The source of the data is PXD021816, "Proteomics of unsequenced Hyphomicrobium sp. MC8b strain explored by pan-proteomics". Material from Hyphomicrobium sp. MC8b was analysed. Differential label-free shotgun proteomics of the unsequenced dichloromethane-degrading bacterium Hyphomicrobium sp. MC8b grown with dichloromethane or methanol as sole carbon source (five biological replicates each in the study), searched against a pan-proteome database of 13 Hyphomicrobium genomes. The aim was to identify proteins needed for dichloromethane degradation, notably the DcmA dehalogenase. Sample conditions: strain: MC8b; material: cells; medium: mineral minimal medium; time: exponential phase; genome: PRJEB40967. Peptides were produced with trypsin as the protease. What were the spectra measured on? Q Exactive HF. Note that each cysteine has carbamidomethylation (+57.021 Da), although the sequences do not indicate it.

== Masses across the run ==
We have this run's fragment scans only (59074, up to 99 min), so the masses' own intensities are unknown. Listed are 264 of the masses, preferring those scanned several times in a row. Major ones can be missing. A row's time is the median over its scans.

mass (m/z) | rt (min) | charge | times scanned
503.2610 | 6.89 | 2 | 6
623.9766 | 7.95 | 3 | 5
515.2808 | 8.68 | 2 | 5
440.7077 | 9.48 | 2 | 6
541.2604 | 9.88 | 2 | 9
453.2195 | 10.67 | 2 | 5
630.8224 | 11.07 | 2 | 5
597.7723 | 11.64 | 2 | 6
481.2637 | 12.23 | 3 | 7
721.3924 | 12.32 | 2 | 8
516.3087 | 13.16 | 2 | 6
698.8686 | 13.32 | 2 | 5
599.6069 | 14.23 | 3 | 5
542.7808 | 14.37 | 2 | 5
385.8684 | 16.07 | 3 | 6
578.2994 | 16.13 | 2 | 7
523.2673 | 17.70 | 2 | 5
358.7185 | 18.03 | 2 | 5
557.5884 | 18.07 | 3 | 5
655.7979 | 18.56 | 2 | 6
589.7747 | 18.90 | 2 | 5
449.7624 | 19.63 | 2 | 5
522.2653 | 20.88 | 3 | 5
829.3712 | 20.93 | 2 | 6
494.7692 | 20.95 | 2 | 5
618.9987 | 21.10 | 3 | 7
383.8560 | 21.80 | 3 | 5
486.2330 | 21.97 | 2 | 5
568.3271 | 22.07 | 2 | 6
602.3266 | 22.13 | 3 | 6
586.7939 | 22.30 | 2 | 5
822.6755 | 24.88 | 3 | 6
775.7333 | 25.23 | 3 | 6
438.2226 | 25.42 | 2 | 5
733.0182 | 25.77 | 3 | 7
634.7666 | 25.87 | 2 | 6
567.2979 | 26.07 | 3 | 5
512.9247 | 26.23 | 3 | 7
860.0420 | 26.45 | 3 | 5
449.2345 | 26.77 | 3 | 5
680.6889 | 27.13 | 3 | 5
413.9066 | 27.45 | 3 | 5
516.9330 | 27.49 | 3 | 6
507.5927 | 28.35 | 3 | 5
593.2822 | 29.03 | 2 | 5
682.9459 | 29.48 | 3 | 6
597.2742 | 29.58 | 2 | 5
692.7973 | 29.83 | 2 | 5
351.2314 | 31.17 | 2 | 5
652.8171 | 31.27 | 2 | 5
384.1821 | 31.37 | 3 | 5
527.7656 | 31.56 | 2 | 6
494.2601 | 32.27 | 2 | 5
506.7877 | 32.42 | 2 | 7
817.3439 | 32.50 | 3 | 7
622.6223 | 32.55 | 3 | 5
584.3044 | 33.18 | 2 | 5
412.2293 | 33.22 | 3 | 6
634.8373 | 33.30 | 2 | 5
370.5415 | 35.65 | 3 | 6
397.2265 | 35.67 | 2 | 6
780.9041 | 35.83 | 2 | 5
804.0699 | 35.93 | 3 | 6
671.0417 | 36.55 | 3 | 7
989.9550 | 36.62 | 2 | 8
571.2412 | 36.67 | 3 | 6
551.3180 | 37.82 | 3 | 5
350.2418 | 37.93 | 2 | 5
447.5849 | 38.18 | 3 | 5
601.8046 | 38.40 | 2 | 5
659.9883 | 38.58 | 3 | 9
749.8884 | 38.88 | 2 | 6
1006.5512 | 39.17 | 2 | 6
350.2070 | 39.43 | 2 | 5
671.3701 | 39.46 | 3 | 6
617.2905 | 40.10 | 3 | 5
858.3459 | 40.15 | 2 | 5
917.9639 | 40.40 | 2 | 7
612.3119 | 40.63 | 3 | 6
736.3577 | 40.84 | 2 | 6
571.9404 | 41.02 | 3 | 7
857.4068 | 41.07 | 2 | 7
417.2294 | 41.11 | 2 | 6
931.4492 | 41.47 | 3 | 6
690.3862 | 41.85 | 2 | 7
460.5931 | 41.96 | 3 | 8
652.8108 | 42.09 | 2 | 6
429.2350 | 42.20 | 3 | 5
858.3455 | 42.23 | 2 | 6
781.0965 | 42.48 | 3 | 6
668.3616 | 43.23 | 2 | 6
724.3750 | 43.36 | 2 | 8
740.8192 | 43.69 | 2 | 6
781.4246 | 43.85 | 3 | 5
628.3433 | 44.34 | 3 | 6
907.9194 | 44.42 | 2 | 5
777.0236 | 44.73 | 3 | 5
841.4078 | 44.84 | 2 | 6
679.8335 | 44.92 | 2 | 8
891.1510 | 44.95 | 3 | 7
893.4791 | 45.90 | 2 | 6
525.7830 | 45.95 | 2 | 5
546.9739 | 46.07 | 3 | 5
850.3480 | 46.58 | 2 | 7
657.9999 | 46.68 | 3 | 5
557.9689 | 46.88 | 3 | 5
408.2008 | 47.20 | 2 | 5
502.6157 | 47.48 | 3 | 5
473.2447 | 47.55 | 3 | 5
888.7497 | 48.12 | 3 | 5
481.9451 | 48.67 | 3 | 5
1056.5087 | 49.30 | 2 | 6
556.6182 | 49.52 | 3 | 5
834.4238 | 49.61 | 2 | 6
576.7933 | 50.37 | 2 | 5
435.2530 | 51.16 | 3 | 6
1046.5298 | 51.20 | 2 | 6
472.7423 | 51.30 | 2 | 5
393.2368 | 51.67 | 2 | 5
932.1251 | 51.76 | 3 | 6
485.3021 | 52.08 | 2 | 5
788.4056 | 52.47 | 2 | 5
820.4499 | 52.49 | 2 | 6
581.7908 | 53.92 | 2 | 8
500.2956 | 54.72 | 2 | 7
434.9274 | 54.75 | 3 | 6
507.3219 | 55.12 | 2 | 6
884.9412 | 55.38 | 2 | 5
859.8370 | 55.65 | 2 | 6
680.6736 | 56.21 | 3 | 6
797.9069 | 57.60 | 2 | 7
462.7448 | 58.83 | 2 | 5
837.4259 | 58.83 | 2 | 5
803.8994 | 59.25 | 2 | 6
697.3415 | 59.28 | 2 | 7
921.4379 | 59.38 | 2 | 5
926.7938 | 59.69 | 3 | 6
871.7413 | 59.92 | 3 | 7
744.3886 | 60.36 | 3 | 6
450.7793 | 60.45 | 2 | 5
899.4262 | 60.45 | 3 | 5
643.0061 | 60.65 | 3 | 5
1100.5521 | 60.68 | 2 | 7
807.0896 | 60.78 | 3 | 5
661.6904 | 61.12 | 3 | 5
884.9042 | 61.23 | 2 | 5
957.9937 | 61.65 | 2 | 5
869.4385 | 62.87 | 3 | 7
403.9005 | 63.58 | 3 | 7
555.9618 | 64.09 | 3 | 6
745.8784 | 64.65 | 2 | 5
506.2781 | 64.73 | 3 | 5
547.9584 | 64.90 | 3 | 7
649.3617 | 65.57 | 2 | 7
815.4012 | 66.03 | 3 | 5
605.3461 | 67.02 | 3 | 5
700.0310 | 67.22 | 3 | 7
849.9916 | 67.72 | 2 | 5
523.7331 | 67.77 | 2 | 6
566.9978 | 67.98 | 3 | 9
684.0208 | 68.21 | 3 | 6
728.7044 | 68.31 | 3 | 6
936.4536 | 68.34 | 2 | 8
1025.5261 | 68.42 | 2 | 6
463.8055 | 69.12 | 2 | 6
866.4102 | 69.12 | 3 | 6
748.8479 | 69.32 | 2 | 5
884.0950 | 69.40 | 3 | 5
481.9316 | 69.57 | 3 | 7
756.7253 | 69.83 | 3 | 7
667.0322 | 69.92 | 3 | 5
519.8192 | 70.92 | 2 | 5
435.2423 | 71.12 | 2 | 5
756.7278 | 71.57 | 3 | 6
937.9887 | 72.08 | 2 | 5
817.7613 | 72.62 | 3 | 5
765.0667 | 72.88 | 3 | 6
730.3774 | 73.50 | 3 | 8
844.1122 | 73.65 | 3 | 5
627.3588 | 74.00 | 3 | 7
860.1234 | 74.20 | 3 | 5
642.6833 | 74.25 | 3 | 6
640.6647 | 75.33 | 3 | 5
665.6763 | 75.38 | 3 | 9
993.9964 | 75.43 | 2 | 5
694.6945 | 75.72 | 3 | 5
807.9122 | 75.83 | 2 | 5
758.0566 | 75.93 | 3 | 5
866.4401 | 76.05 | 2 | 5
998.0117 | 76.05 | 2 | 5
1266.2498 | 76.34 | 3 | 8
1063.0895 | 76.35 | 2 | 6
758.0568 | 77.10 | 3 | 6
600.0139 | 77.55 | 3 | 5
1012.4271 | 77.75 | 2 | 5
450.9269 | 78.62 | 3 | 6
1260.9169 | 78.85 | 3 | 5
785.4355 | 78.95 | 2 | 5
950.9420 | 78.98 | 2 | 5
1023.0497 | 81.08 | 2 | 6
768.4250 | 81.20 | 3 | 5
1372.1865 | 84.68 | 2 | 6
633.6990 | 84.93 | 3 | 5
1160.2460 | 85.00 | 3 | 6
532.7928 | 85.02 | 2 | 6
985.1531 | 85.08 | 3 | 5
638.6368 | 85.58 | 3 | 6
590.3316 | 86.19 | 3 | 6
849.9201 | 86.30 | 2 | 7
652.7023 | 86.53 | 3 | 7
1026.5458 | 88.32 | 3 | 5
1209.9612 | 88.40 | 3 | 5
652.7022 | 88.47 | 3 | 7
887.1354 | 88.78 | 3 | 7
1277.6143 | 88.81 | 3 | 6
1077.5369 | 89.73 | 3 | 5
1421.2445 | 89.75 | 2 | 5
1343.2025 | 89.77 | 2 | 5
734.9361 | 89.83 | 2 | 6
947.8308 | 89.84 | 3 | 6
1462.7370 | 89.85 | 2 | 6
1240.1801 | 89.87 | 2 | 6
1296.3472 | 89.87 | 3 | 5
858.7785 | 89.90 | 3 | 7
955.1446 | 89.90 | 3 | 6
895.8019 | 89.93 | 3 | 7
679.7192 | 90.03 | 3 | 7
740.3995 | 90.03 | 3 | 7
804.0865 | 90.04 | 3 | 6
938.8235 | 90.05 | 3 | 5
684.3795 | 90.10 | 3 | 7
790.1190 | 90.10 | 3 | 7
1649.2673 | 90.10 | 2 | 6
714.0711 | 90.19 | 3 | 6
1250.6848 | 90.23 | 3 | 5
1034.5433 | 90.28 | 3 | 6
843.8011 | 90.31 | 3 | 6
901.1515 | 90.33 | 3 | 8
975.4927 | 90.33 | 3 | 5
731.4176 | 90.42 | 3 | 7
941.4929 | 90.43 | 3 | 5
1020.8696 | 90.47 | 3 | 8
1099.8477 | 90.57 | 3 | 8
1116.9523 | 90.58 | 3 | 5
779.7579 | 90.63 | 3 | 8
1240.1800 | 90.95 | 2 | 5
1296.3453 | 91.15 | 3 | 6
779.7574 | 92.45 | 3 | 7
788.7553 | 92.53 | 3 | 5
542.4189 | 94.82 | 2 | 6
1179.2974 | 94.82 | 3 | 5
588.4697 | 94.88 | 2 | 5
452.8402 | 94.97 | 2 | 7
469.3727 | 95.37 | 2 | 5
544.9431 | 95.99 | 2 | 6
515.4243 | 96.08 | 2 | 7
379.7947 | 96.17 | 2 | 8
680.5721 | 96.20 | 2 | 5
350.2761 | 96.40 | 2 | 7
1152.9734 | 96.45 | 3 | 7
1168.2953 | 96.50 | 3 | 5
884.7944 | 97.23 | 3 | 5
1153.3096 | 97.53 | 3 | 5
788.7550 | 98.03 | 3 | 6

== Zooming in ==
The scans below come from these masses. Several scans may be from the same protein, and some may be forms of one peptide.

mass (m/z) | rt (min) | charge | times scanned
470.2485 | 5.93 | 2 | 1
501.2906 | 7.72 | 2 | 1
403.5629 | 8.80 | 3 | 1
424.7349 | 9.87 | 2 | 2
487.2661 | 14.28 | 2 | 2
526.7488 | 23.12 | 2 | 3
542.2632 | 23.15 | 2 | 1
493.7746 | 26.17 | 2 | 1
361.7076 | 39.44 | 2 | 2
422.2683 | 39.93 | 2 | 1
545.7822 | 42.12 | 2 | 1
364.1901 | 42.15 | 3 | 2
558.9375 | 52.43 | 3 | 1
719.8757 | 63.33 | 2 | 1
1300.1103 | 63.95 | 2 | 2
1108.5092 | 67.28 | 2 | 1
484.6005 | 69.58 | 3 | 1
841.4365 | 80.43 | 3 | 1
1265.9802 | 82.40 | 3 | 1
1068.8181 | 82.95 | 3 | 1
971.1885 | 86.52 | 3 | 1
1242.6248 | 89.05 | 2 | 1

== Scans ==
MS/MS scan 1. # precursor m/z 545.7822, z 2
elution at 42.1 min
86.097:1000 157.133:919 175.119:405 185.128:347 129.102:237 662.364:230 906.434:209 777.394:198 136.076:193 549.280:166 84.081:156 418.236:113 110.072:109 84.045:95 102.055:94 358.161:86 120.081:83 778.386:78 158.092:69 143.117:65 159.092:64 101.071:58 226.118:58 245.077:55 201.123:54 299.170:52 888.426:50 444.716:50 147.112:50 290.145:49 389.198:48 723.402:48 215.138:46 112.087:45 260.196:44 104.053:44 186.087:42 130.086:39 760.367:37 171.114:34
Peak assignments: immonium E-H2O = 84.045 | immonium K-NH3 = 84.081 | immonium L/I = 86.097 | immonium E = 102.055 | immonium M = 104.053 | immonium R-NH3 = 112.087 | a2 = 157.133 | y1-NH3 = 158.092 | y1 = 175.119 | b2 = 185.128 | int(ED) = 245.077 | y2 = 290.145 | int(LED) = 358.161 | y6²⁺ = 389.198 | y3 = 418.236 | y7-H2O²⁺ = 444.716 | y4 = 549.280 | y5 = 662.364 | y6-NH3 = 760.367 | y6 = 777.394 | y7-H2O = 888.426 | y7 = 906.434
Leading candidate: ALEDLMKDR 99%
From: ATP-binding cassette, subfamily B (SAMN04488557_0839, A0A1I7MZB7, Hyphomicrobium facile)

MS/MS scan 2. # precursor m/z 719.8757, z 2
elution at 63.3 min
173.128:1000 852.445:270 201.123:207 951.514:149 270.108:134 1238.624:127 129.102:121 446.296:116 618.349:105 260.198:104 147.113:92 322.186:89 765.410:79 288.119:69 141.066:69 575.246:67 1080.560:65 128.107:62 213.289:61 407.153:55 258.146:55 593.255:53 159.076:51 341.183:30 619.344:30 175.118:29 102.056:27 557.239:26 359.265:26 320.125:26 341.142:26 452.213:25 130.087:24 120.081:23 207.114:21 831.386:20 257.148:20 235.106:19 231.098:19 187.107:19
Peak assignments: immonium E = 102.056 | immonium F = 120.081 | y1-H2O = 129.102 | y1-NH3 = 130.087 | int(GT-H2O) = 141.066 | y1 = 147.113 | int(GT) = 159.076 | a2 = 173.128 | int(VS) = 187.107 | b2 = 201.123 | int(SF-CO) = 207.114 | int(TE) = 231.098 | int(SF) = 235.106 | b3 = 258.146 | y2 = 260.198 | int(GTE-H2O) = 270.108 | int(GTE) = 288.119 | int(FGD) = 320.125 | b4-H2O = 341.183 | y3 = 359.265 | int(SFGD) = 407.153 | y4 = 446.296 | y6 = 618.349 | y7 = 765.410 | y8 = 852.445 | y9 = 951.514 | y10 = 1080.560 | y12 = 1238.624
Leading candidate: SIGTEVSFGDSVLK 99%

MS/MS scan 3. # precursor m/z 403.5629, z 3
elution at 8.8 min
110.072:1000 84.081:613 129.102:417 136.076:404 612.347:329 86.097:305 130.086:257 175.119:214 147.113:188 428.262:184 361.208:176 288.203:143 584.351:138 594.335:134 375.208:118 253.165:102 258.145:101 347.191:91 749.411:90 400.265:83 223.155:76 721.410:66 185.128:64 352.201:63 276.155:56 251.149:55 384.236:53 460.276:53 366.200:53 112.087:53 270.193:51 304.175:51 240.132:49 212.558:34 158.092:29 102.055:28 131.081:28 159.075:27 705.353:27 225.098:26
Peak assignments: immonium K-NH3 = 84.081 | immonium L/I = 86.097 | immonium E = 102.055 | immonium H = 110.072 | immonium R-NH3 = 112.087 | y1-H2O = 129.102 | y1-NH3 = 130.086 | int(GT-CO) = 131.081 | y1 = 147.113 | int(GT) = 159.075 | int(IA) = 185.128 | int(HI-CO) = 223.155 | int(SH) = 225.098 | int(HI) = 251.149 | b2-NH3 = 253.165 | y2-H2O = 258.145 | b2 = 270.193 | y2 = 276.155 | y3 = 347.191 | b7-H2O²⁺ = 366.200 | b7²⁺ = 375.208 | a4 = 400.265 | b4 = 428.262 | y4 = 460.276 | a6 = 584.351 | b6-H2O = 594.335 | b6 = 612.347 | a7 = 721.410 | b7 = 749.411
Leading candidate: IRGTPSHIAEK 99%
From: DUF4167 domain-containing protein (HYPDE_41738, N0BIS3, Hyphomicrobium denitrificans)

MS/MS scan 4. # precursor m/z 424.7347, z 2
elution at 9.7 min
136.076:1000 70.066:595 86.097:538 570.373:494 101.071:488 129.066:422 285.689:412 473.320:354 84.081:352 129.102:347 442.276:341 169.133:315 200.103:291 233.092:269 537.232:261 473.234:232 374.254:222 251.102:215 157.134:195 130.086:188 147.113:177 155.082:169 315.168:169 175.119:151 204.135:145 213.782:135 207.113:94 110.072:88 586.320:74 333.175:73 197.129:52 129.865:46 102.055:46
Peak assignments: -
Leading candidate: unassigned

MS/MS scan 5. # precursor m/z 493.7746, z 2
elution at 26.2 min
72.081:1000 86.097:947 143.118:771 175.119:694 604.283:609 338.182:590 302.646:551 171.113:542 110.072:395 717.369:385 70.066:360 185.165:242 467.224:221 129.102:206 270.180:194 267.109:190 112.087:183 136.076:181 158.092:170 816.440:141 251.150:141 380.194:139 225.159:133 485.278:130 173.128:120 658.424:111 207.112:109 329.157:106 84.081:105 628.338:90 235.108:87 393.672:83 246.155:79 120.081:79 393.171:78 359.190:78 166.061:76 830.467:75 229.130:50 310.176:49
Peak assignments: immonium V = 72.081 | immonium L/I = 86.097 | immonium H = 110.072 | immonium R-NH3 = 112.087 | immonium Y = 136.076 | a2 = 143.118 | y1-NH3 = 158.092 | b2 = 171.113 | y1 = 175.119 | int(IH) = 251.150 | int(HE) = 267.109 | b3 = 270.180 | y4²⁺ = 302.646 | y2 = 338.182 | y5²⁺ = 359.190 | int(IHE) = 380.194 | y3 = 467.224 | y4 = 604.283 | y5 = 717.369 | y6 = 816.440
Leading candidate: GLVIHEYR 99%
From: Ribonuclease T2 (SAMN04488557_2150, A0A1I7NGZ0, Hyphomicrobium facile)

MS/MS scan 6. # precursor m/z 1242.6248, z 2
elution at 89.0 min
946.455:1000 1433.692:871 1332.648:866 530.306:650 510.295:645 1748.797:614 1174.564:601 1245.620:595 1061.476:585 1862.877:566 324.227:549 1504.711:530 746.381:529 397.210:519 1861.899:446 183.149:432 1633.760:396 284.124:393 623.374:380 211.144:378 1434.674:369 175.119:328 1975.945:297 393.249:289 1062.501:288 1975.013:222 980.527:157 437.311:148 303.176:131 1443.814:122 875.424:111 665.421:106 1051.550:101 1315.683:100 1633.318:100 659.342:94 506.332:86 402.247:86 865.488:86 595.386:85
Peak assignments: y1 = 175.119 | int(PI-CO) = 183.149 | int(PI) = 211.144 | b3 = 284.124 | y2 = 303.176 | int(PIL) = 324.227 | b4 = 397.210 | y3 = 402.247 | int(PILL) = 437.311 | b5 = 510.295 | y5 = 530.306 | b6 = 623.374 | y6 = 659.342 | int(PILLLD) = 665.421 | y7 = 746.381 | y8 = 875.424 | y9 = 946.455 | b9 = 980.527 | b10 = 1051.550 | y10 = 1061.476 | y11 = 1174.564 | y12 = 1245.620 | y13 = 1332.648 | y14 = 1433.692 | y15 = 1504.711 | y16 = 1633.760 | y17 = 1748.797 | y18 = 1861.899
Leading candidate: N[Deamidated]APILLLDEATSALDAESEGAVQR 98%
From: ATP-binding cassette, subfamily B (SAMN04488557_0839, A0A1I7MZB7, Hyphomicrobium facile)

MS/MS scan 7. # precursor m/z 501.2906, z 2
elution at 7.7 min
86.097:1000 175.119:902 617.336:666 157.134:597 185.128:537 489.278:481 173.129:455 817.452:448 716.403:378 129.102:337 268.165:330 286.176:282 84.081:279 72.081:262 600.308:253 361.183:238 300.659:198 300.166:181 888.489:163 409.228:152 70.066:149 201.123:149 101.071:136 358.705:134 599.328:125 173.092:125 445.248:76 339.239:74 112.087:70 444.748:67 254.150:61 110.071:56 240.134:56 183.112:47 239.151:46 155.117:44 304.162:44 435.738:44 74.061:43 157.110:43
Peak assignments: immonium V = 72.081 | immonium T = 74.061 | immonium K-NH3 = 84.081 | immonium L/I = 86.097 | immonium Q = 101.071 | immonium R-NH3 = 112.087 | y1-H2O = 157.110 | a2 = 157.134 | int(AT) = 173.092 | int(TV-CO) = 173.129 | y1 = 175.119 | int(TV-H2O) = 183.112 | b2 = 185.128 | int(TV) = 201.123 | b3-H2O = 268.165 | b3 = 286.176 | y5-H2O²⁺ = 300.166 | y5-NH3²⁺ = 300.659 | y6²⁺ = 358.705 | y3 = 361.183 | y7²⁺ = 409.228 | y8-H2O²⁺ = 435.738 | y8²⁺ = 444.748 | y8²⁺ 13C = 445.248 | y4 = 489.278 | y5-H2O = 599.328 | y5-NH3 = 600.308 | y5 = 617.336 | y6 = 716.403 | y7 = 817.452 | y8 = 888.489
Leading candidate: LATVQKADR 99%
From: ATP-binding cassette, subfamily B (SAMN04488557_0839, A0A1I7MZB7, Hyphomicrobium facile)

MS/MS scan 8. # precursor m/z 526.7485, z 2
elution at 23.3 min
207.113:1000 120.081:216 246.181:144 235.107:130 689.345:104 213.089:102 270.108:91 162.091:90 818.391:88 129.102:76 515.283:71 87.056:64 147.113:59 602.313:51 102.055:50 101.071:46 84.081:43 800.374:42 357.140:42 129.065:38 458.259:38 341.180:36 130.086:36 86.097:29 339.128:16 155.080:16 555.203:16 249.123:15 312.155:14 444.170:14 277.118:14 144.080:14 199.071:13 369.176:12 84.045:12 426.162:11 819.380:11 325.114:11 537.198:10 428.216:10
Peak assignments: immonium E-H2O = 84.045 | immonium K-NH3 = 84.081 | immonium E = 102.055 | immonium F = 120.081 | y1-H2O = 129.102 | y1-NH3 = 130.086 | y1 = 147.113 | int(GP) = 155.080 | a2 = 207.113 | b2 = 235.107 | y2 = 246.181 | int(FE-CO) = 249.123 | int(GPD) = 270.108 | int(FE) = 277.118 | int(PDV) = 312.155 | int(SGPD) = 357.140 | int(GPDV) = 369.176 | y4 = 458.259 | y5 = 515.283 | y6 = 602.313 | y7 = 689.345 | y8-H2O = 800.374 | y8 = 818.391
Leading candidate: SFESSGPDVK 99%
From: DUF4167 domain-containing protein (HYPDE_41738, N0BIS3, Hyphomicrobium denitrificans)

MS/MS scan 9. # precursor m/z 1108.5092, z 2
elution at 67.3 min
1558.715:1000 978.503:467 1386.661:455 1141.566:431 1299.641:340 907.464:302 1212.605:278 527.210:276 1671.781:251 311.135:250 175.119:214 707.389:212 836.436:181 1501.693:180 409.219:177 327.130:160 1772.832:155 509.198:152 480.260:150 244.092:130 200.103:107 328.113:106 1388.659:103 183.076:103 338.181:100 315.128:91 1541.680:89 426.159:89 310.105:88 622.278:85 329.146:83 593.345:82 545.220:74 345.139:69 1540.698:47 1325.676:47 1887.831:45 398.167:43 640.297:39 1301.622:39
Peak assignments: y1 = 175.119 | b2-H2O = 183.076 | int(AQ) = 200.103 | int(QD) = 244.092 | b3-H2O = 311.135 | int(AQD) = 315.128 | int(QDT-H2O) = 327.130 | b3 = 329.146 | y2 = 338.181 | int(QDT) = 345.139 | y3 = 409.219 | b4-H2O = 426.159 | b5-H2O = 527.210 | b5 = 545.220 | b6-H2O = 640.297 | y12 = 1301.622 | y14 = 1501.693 | y15-H2O = 1540.698 | y15-NH3 = 1541.680 | y15 = 1558.715 | y17 = 1772.832
Leading candidate: Q[Deamidated]AQDTLGEASAYASENLGAYR 55%; alternatively QAQ[Deamidated]DTLGEASAYASENLGAYR 30%
From: ATP-binding cassette, subfamily B (SAMN04488557_0839, A0A1I7MZB7, Hyphomicrobium facile)

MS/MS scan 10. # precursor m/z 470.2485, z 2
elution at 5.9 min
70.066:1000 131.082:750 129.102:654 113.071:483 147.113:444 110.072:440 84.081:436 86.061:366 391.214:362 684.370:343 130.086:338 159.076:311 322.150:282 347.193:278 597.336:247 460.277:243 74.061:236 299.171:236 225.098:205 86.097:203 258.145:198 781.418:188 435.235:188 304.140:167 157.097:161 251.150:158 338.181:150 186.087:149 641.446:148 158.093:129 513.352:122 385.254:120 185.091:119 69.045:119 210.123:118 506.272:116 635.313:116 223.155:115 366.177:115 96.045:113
Against scan 3, this peptide measures about 269.18 Da lighter. The peaks in common include that scan's y1, y3 and y4. Moved by the same mass: that scan's b4 to 159.076 (b2 here).
Peak assignments: immonium P = 70.066 | immonium T = 74.061 | immonium K-NH3 = 84.081 | immonium L/I = 86.097 | immonium H = 110.072 | y1-H2O = 129.102 | y1-NH3 = 130.086 | a2 = 131.082 | y1 = 147.113 | int(PS-CO) = 157.097 | b2 = 159.076 | int(PS) = 185.091 | int(HI-CO) = 223.155 | int(SH) = 225.098 | int(HI) = 251.150 | y2-H2O = 258.145 | y5²⁺ = 299.171 | int(PSH-H2O) = 304.140 | int(PSH) = 322.150 | int(SHI) = 338.181 | y3 = 347.193 | y7²⁺ = 391.214 | int(PSHI) = 435.235 | y4 = 460.277 | int(PSHIA) = 506.272 | y5 = 597.336 | int(PSHIAE) = 635.313 | y6 = 684.370 | y7 = 781.418
Leading candidate: GTPSHIAEK 99%
From: DUF4167 domain-containing protein (HYPDE_41738, N0BIS3, Hyphomicrobium denitrificans)

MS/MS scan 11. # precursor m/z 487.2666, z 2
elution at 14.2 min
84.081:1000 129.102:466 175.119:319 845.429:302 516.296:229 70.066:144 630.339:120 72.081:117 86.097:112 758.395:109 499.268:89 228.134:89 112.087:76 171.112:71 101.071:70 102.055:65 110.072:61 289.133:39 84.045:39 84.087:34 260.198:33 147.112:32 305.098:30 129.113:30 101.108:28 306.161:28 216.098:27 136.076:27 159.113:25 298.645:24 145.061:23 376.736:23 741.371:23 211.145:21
Peak assignments: immonium P = 70.066 | immonium Q-NH3 = 84.045 | immonium K-NH3 = 84.081 | immonium L/I = 86.097 | immonium Q = 101.071 | a1 = 101.108 | immonium R-NH3 = 112.087 | immonium R = 129.113 | y1 = 175.119 | y2-NH3 = 289.133 | y2 = 306.161 | y4-NH3 = 499.268 | y4 = 516.296 | y5 = 630.339 | y6-NH3 = 741.371 | y6 = 758.395 | y7 = 845.429
Leading candidate: KSQNPLMR 99%
From: DUF4167 domain-containing protein (HYPDE_41738, N0BIS3, Hyphomicrobium denitrificans)

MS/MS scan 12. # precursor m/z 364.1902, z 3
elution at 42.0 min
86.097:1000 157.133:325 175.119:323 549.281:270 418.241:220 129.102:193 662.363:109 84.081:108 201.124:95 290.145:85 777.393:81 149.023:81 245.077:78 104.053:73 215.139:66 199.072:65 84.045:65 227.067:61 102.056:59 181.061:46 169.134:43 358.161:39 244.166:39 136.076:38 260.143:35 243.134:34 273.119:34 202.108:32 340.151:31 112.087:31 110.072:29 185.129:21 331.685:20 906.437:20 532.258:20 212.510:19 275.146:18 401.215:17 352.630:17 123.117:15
Same neutral mass as scan 1, in a different charge state and at about the same time. The peaks in common include that scan's b2, y1, y2, y3, y4, y5, y6 and y7.
Peak assignments: immonium E-H2O = 84.045 | immonium K-NH3 = 84.081 | immonium L/I = 86.097 | immonium E = 102.056 | immonium M = 104.053 | immonium R-NH3 = 112.087 | a2 = 157.133 | y1 = 175.119 | b2 = 185.129 | int(LE-CO) = 215.139 | int(ED-H2O) = 227.067 | int(LE) = 243.134 | int(ED) = 245.077 | int(MK) = 260.143 | y2-NH3 = 273.119 | y4²⁺ = 275.146 | y2 = 290.145 | y5²⁺ = 331.685 | int(LED-H2O) = 340.151 | int(LED) = 358.161 | b7²⁺ = 401.215 | y3 = 418.241 | y4-NH3 = 532.258 | y4 = 549.281 | y5 = 662.363 | y6 = 777.393 | y7 = 906.437
Leading candidate: ALEDLMKDR 99%
From: ATP-binding cassette, subfamily B (SAMN04488557_0839, A0A1I7MZB7, Hyphomicrobium facile)

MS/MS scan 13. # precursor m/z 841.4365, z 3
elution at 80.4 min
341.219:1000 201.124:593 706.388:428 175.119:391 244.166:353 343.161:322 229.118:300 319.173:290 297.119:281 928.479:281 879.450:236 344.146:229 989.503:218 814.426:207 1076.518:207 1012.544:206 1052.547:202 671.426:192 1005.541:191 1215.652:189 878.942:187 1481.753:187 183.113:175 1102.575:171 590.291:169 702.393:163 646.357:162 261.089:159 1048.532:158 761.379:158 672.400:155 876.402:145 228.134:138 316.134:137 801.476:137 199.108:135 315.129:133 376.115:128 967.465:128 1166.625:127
Peak assignments: y1 = 175.119 | a2 = 201.124 | b2 = 229.118 | y3 = 319.173 | int(DVQ) = 343.161 | b3 = 344.146 | y6 = 646.357 | y7 = 761.379 | y8 = 876.402 | y9 = 989.503 | y10 = 1102.575 | y11 = 1215.652
Leading candidate: DLDLDVQN[Deamidated]RHVILIDDVLDSGR selected as M+1 65%; alternatively DLDLDVQ[Deamidated]NRHVILIDDVLDSGR selected as M+1 15%; alternatively none of these 20%
From: Hypoxanthine phosphoribosyltransferase (SAMN04488557_2745, A0A1I7NQ66, Hyphomicrobium facile)

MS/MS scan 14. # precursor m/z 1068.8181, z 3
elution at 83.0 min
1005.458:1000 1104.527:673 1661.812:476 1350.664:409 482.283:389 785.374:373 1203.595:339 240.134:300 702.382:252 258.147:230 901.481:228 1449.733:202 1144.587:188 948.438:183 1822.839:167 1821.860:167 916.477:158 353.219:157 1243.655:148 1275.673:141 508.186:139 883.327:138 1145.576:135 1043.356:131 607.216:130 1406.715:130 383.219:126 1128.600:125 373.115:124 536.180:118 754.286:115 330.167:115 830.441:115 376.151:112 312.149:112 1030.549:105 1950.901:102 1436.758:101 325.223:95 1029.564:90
Peak assignments: b3-H2O = 240.134 | b3 = 258.147 | int(SIE) = 330.167 | b4-H2O = 353.219 | int(CPN[Deamidated]) = 373.115 | int(PDY) = 376.151 | y3 = 383.219 | y4 = 482.283 | int(CAFE) = 508.186 | int(PDYC) = 536.180 | int(PDYCA) = 607.216 | int(PDYCAF) = 754.286 | y7 = 785.374 | y8 = 948.438 | y9 = 1005.458 | y10 = 1104.527 | y11 = 1203.595 | y12 = 1350.664 | y13 = 1449.733 | y15 = 1661.812 | y16 = 1821.860 | y17 = 1950.901
Leading candidate: AVSIEPDYCAFECPN[Deamidated]VFVVGYGMDVAHR selected as M+1 90%
From: Hypoxanthine phosphoribosyltransferase (SAMN04488557_2745, A0A1I7NQ66, Hyphomicrobium facile)

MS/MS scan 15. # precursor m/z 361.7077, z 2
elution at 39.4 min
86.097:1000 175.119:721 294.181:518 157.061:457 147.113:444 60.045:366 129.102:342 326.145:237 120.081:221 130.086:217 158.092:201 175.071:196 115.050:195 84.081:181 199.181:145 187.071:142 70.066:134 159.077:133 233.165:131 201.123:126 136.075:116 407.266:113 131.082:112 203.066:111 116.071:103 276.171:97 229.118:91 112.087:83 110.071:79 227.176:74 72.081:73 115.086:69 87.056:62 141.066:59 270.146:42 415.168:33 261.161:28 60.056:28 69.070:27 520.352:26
Peak assignments: -
Leading candidate: none found

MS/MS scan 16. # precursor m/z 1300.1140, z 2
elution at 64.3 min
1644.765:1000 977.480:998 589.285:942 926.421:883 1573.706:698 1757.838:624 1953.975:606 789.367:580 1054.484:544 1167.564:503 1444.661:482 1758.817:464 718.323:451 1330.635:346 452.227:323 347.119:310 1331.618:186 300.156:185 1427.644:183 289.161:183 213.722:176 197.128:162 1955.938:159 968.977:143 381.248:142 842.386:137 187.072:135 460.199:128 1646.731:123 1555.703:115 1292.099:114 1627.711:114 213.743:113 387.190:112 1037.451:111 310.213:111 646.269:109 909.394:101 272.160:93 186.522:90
Peak assignments: b2 = 187.072 | int(PV) = 197.128 | a3 = 272.160 | y2 = 289.161 | b3 = 300.156 | int(PVL) = 310.213 | int(SSGD) = 347.119 | int(PVLA) = 381.248 | b4 = 387.190 | y3 = 452.227 | y4 = 589.285 | b7 = 646.269 | y5 = 718.323 | y6 = 789.367 | b9 = 842.386 | y7-NH3 = 909.394 | y7 = 926.421 | y16-NH3²⁺ = 968.977 | y16²⁺ = 977.480 | y8-NH3 = 1037.451 | y8 = 1054.484 | y9 = 1167.564 | y10 = 1330.635 | y11-NH3 = 1427.644 | y11 = 1444.661 | y12-H2O = 1555.703 | y12 = 1573.706 | y13-NH3 = 1627.711 | y13 = 1644.765 | y14 = 1757.838 | y16 = 1953.975
Leading candidate: DALSSGDPVLAENYLQHAEHYNR 99%
From: DUF4167 domain-containing protein (HYPDE_41738, N0BIS3, Hyphomicrobium denitrificans)

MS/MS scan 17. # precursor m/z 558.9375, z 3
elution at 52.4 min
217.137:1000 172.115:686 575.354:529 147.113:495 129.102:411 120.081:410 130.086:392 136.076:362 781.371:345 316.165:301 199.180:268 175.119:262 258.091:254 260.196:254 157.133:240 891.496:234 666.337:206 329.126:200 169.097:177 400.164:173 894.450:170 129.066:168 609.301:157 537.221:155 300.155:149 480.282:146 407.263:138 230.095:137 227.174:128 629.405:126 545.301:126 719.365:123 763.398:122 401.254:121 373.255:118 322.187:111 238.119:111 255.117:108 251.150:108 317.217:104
Peak assignments: y1-H2O = 129.102 | y1-NH3 = 130.086 | immonium Y = 136.076 | y1 = 147.113 | a2 = 217.137 | y2 = 260.196 | y3 = 317.217 | int(AHL) = 322.187 | int(PCA) = 329.126 | int(PCAA) = 400.164 | y4 = 480.282 | int(PCAAH) = 537.221 | y6 = 666.337 | y7 = 781.371
Leading candidate: MLPCAAHLDGEYGIK 90%
From: Malate dehydrogenase (mdh, N0BBF0, Hyphomicrobium denitrificans)

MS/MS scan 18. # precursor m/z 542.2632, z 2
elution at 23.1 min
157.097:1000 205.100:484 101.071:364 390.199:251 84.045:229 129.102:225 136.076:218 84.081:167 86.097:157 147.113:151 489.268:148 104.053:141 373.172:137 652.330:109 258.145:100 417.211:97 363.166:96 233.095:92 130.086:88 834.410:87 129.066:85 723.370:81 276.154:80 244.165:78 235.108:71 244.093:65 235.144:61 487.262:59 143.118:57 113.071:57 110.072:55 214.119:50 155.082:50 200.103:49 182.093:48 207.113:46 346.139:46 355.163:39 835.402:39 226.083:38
Peak assignments: immonium E-H2O = 84.045 | immonium K-NH3 = 84.081 | immonium Q = 101.071 | immonium M = 104.053 | y1-H2O = 129.102 | y1-NH3 = 130.086 | immonium Y = 136.076 | y1 = 147.113 | int(QA) = 200.103 | a2 = 205.100 | int(AY-CO) = 207.113 | int(VN) = 214.119 | int(NE-H2O) = 226.083 | b2 = 233.095 | int(AY) = 235.108 | int(NE) = 244.093 | y2-H2O = 258.145 | y2 = 276.154 | int(QAY) = 363.166 | y3-NH3 = 373.172 | y3 = 390.199 | y7-H2O²⁺ = 417.211 | y4 = 489.268 | y5 = 652.330 | y6 = 723.370
Leading candidate: TMQAYVNEK 99%
From: ATP-binding cassette, subfamily B (SAMN04488557_0839, A0A1I7MZB7, Hyphomicrobium facile)

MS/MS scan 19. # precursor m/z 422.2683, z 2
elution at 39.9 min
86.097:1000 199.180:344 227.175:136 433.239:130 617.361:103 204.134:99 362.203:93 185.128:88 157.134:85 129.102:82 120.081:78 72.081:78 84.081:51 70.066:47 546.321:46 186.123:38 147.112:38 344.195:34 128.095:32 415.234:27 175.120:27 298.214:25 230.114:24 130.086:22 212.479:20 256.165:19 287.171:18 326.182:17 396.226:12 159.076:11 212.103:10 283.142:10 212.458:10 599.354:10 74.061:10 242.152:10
Peak assignments: -
Leading candidate: no reliable match

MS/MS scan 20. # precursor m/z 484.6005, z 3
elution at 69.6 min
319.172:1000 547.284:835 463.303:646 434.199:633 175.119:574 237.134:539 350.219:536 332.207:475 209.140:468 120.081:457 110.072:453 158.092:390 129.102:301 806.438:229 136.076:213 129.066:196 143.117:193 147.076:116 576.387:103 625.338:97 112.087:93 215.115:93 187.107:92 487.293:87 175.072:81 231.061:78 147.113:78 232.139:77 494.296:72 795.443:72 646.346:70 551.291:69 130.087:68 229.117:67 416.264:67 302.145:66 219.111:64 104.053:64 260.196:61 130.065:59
Peak assignments: immonium H = 110.072 | immonium R-NH3 = 112.087 | y1-NH3 = 158.092 | y1 = 175.119 | a2 = 209.140 | y2-NH3 = 215.115 | int(ID) = 229.117 | int(DD) = 231.061 | y2 = 232.139 | b2 = 237.134 | y3-NH3 = 302.145 | y3 = 319.172 | b3-H2O = 332.207 | b3 = 350.219 | y4 = 434.199 | b4 = 463.303 | y5 = 547.284 | b5 = 576.387 | y6 = 646.346 | b7 = 806.438
Leading candidate: HVILIDDVLDSGR 99%
From: Hypoxanthine phosphoribosyltransferase (SAMN04488557_2745, A0A1I7NQ66, Hyphomicrobium facile)

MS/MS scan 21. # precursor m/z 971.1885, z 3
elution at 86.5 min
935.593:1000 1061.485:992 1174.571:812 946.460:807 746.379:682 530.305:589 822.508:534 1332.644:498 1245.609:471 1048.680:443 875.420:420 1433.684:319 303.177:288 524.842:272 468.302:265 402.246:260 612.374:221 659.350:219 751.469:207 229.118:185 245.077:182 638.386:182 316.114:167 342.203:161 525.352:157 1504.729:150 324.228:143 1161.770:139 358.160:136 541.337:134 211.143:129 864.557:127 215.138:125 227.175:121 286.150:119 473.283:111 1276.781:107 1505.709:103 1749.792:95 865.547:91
Peak assignments: int(PI) = 211.143 | int(IL) = 227.175 | int(LD) = 229.118 | int(DE) = 245.077 | y2-NH3 = 286.150 | y2 = 303.177 | int(DEA) = 316.114 | int(PIL) = 324.228 | int(LLD) = 342.203 | int(LDE) = 358.160 | y3 = 402.246 | b9²⁺ = 468.302 | y4 = 473.283 | b10²⁺ = 524.842 | y5 = 530.305 | b5 = 541.337 | b6 = 612.374 | y6 = 659.350 | y7 = 746.379 | b8 = 822.508 | y8 = 875.420 | b9 = 935.593 | y9 = 946.460 | b10 = 1048.680 | y10 = 1061.485 | b11 = 1161.770 | y11 = 1174.571 | y12 = 1245.609 | b12 = 1276.781 | y13 = 1332.644 | y14 = 1433.684 | y15 = 1504.729
Leading candidate: AILKN[Deamidated]APILLLDEATSALDAESEGAVQR selected as M+2 90%
From: ATP-binding cassette, subfamily B (SAMN04488557_0839, A0A1I7MZB7, Hyphomicrobium facile)

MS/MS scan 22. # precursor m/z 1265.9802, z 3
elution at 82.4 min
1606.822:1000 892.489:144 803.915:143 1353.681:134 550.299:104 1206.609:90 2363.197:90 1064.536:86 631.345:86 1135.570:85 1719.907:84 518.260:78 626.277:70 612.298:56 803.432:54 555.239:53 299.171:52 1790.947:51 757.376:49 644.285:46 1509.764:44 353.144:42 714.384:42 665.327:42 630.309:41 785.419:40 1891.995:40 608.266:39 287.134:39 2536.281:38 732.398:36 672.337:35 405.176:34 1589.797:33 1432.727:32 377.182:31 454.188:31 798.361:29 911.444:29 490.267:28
Peak assignments: b3 = 299.171 | int(PSGY) = 405.176 | int(PSGYL) = 518.260 | y4 = 550.299 | b6-H2O = 612.298 | b6 = 630.309 | int(PSGYLI) = 631.345 | y5 = 665.327 | y15²⁺ = 803.915 | y7 = 892.489 | y9 = 1064.536 | y10 = 1135.570 | y11 = 1206.609 | y12 = 1353.681 | b14 = 1432.727 | y14 = 1509.764 | y15-NH3 = 1589.797 | y15 = 1606.822 | y16 = 1719.907 | y17 = 1790.947 | y18 = 1891.995 | y23 = 2363.197
Leading candidate: GQLETTPSGYLITAPDSTATAIPGVFAAGDVKDEVFR selected as M+1 90%

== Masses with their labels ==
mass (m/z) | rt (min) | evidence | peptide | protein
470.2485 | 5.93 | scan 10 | GTPSHIAEK | DUF4167 domain-containing protein (N0BIS3)
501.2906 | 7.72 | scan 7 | LATVQKADR | ATP-binding cassette, subfamily B (A0A1I7MZB7)
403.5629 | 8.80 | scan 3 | IRGTPSHIAEK | DUF4167 domain-containing protein (N0BIS3)
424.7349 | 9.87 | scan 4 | unlabelled | -
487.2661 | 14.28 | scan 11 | KSQNPLMR | DUF4167 domain-containing protein (N0BIS3)
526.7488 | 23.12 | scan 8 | SFESSGPDVK | DUF4167 domain-containing protein (N0BIS3)
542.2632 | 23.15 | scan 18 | TMQAYVNEK | ATP-binding cassette, subfamily B (A0A1I7MZB7)
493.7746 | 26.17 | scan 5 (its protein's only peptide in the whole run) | GLVIHEYR | Ribonuclease T2 (A0A1I7NGZ0) (rests on one peptide)
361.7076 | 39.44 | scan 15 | unlabelled | -
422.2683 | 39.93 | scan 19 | unlabelled | -
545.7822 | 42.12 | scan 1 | ALEDLMKDR | ATP-binding cassette, subfamily B (A0A1I7MZB7)
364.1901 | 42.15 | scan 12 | ALEDLMKDR | ATP-binding cassette, subfamily B (A0A1I7MZB7)
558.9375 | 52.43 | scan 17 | MLPCAAHLDGEYGIK | mdh
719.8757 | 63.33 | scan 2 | SIGTEVSFGDSVLK | -
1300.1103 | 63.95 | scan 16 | DALSSGDPVLAENYLQHAEHYNR | DUF4167 domain-containing protein (N0BIS3)
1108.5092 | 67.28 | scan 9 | Q[Deamidated]AQDTLGEASAYASENLGAYR (site uncertain) | ATP-binding cassette, subfamily B (A0A1I7MZB7)
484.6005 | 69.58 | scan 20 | HVILIDDVLDSGR | Hypoxanthine phosphoribosyltransferase (A0A1I7NQ66)
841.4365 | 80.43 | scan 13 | DLDLDVQN[Deamidated]RHVILIDDVLDSGR selected as M+1 (uncertain) | Hypoxanthine phosphoribosyltransferase (A0A1I7NQ66)
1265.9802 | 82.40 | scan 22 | GQLETTPSGYLITAPDSTATAIPGVFAAGDVKDEVFR selected as M+1 | -
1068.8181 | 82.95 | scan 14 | AVSIEPDYCAFECPN[Deamidated]VFVVGYGMDVAHR selected as M+1 | Hypoxanthine phosphoribosyltransferase (A0A1I7NQ66)
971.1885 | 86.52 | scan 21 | AILKN[Deamidated]APILLLDEATSALDAESEGAVQR selected as M+2 | ATP-binding cassette, subfamily B (A0A1I7MZB7)
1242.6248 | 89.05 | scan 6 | N[Deamidated]APILLLDEATSALDAESEGAVQR | ATP-binding cassette, subfamily B (A0A1I7MZB7)

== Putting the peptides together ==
- Scans 1, 6, 7, 9, 12, 18 and 21: 6 peptides of ATP-binding cassette, subfamily B (SAMN04488557_0839, A0A1I7MZB7, Hyphomicrobium facile). These scans cover residues 213-242, 515-551 and 560-568 of its 607 residues.
- Scans 3, 8, 10, 11 and 16: 5 peptides of DUF4167 domain-containing protein (HYPDE_41738, N0BIS3, Hyphomicrobium denitrificans). These scans cover residues 20-48 and 55-77 of its 311 residues.
- Scans 13, 14 and 20: 3 peptides of Hypoxanthine phosphoribosyltransferase (SAMN04488557_2745, A0A1I7NQ66, Hyphomicrobium facile). These scans cover residues 90-111 and 141-168 of its 180 residues.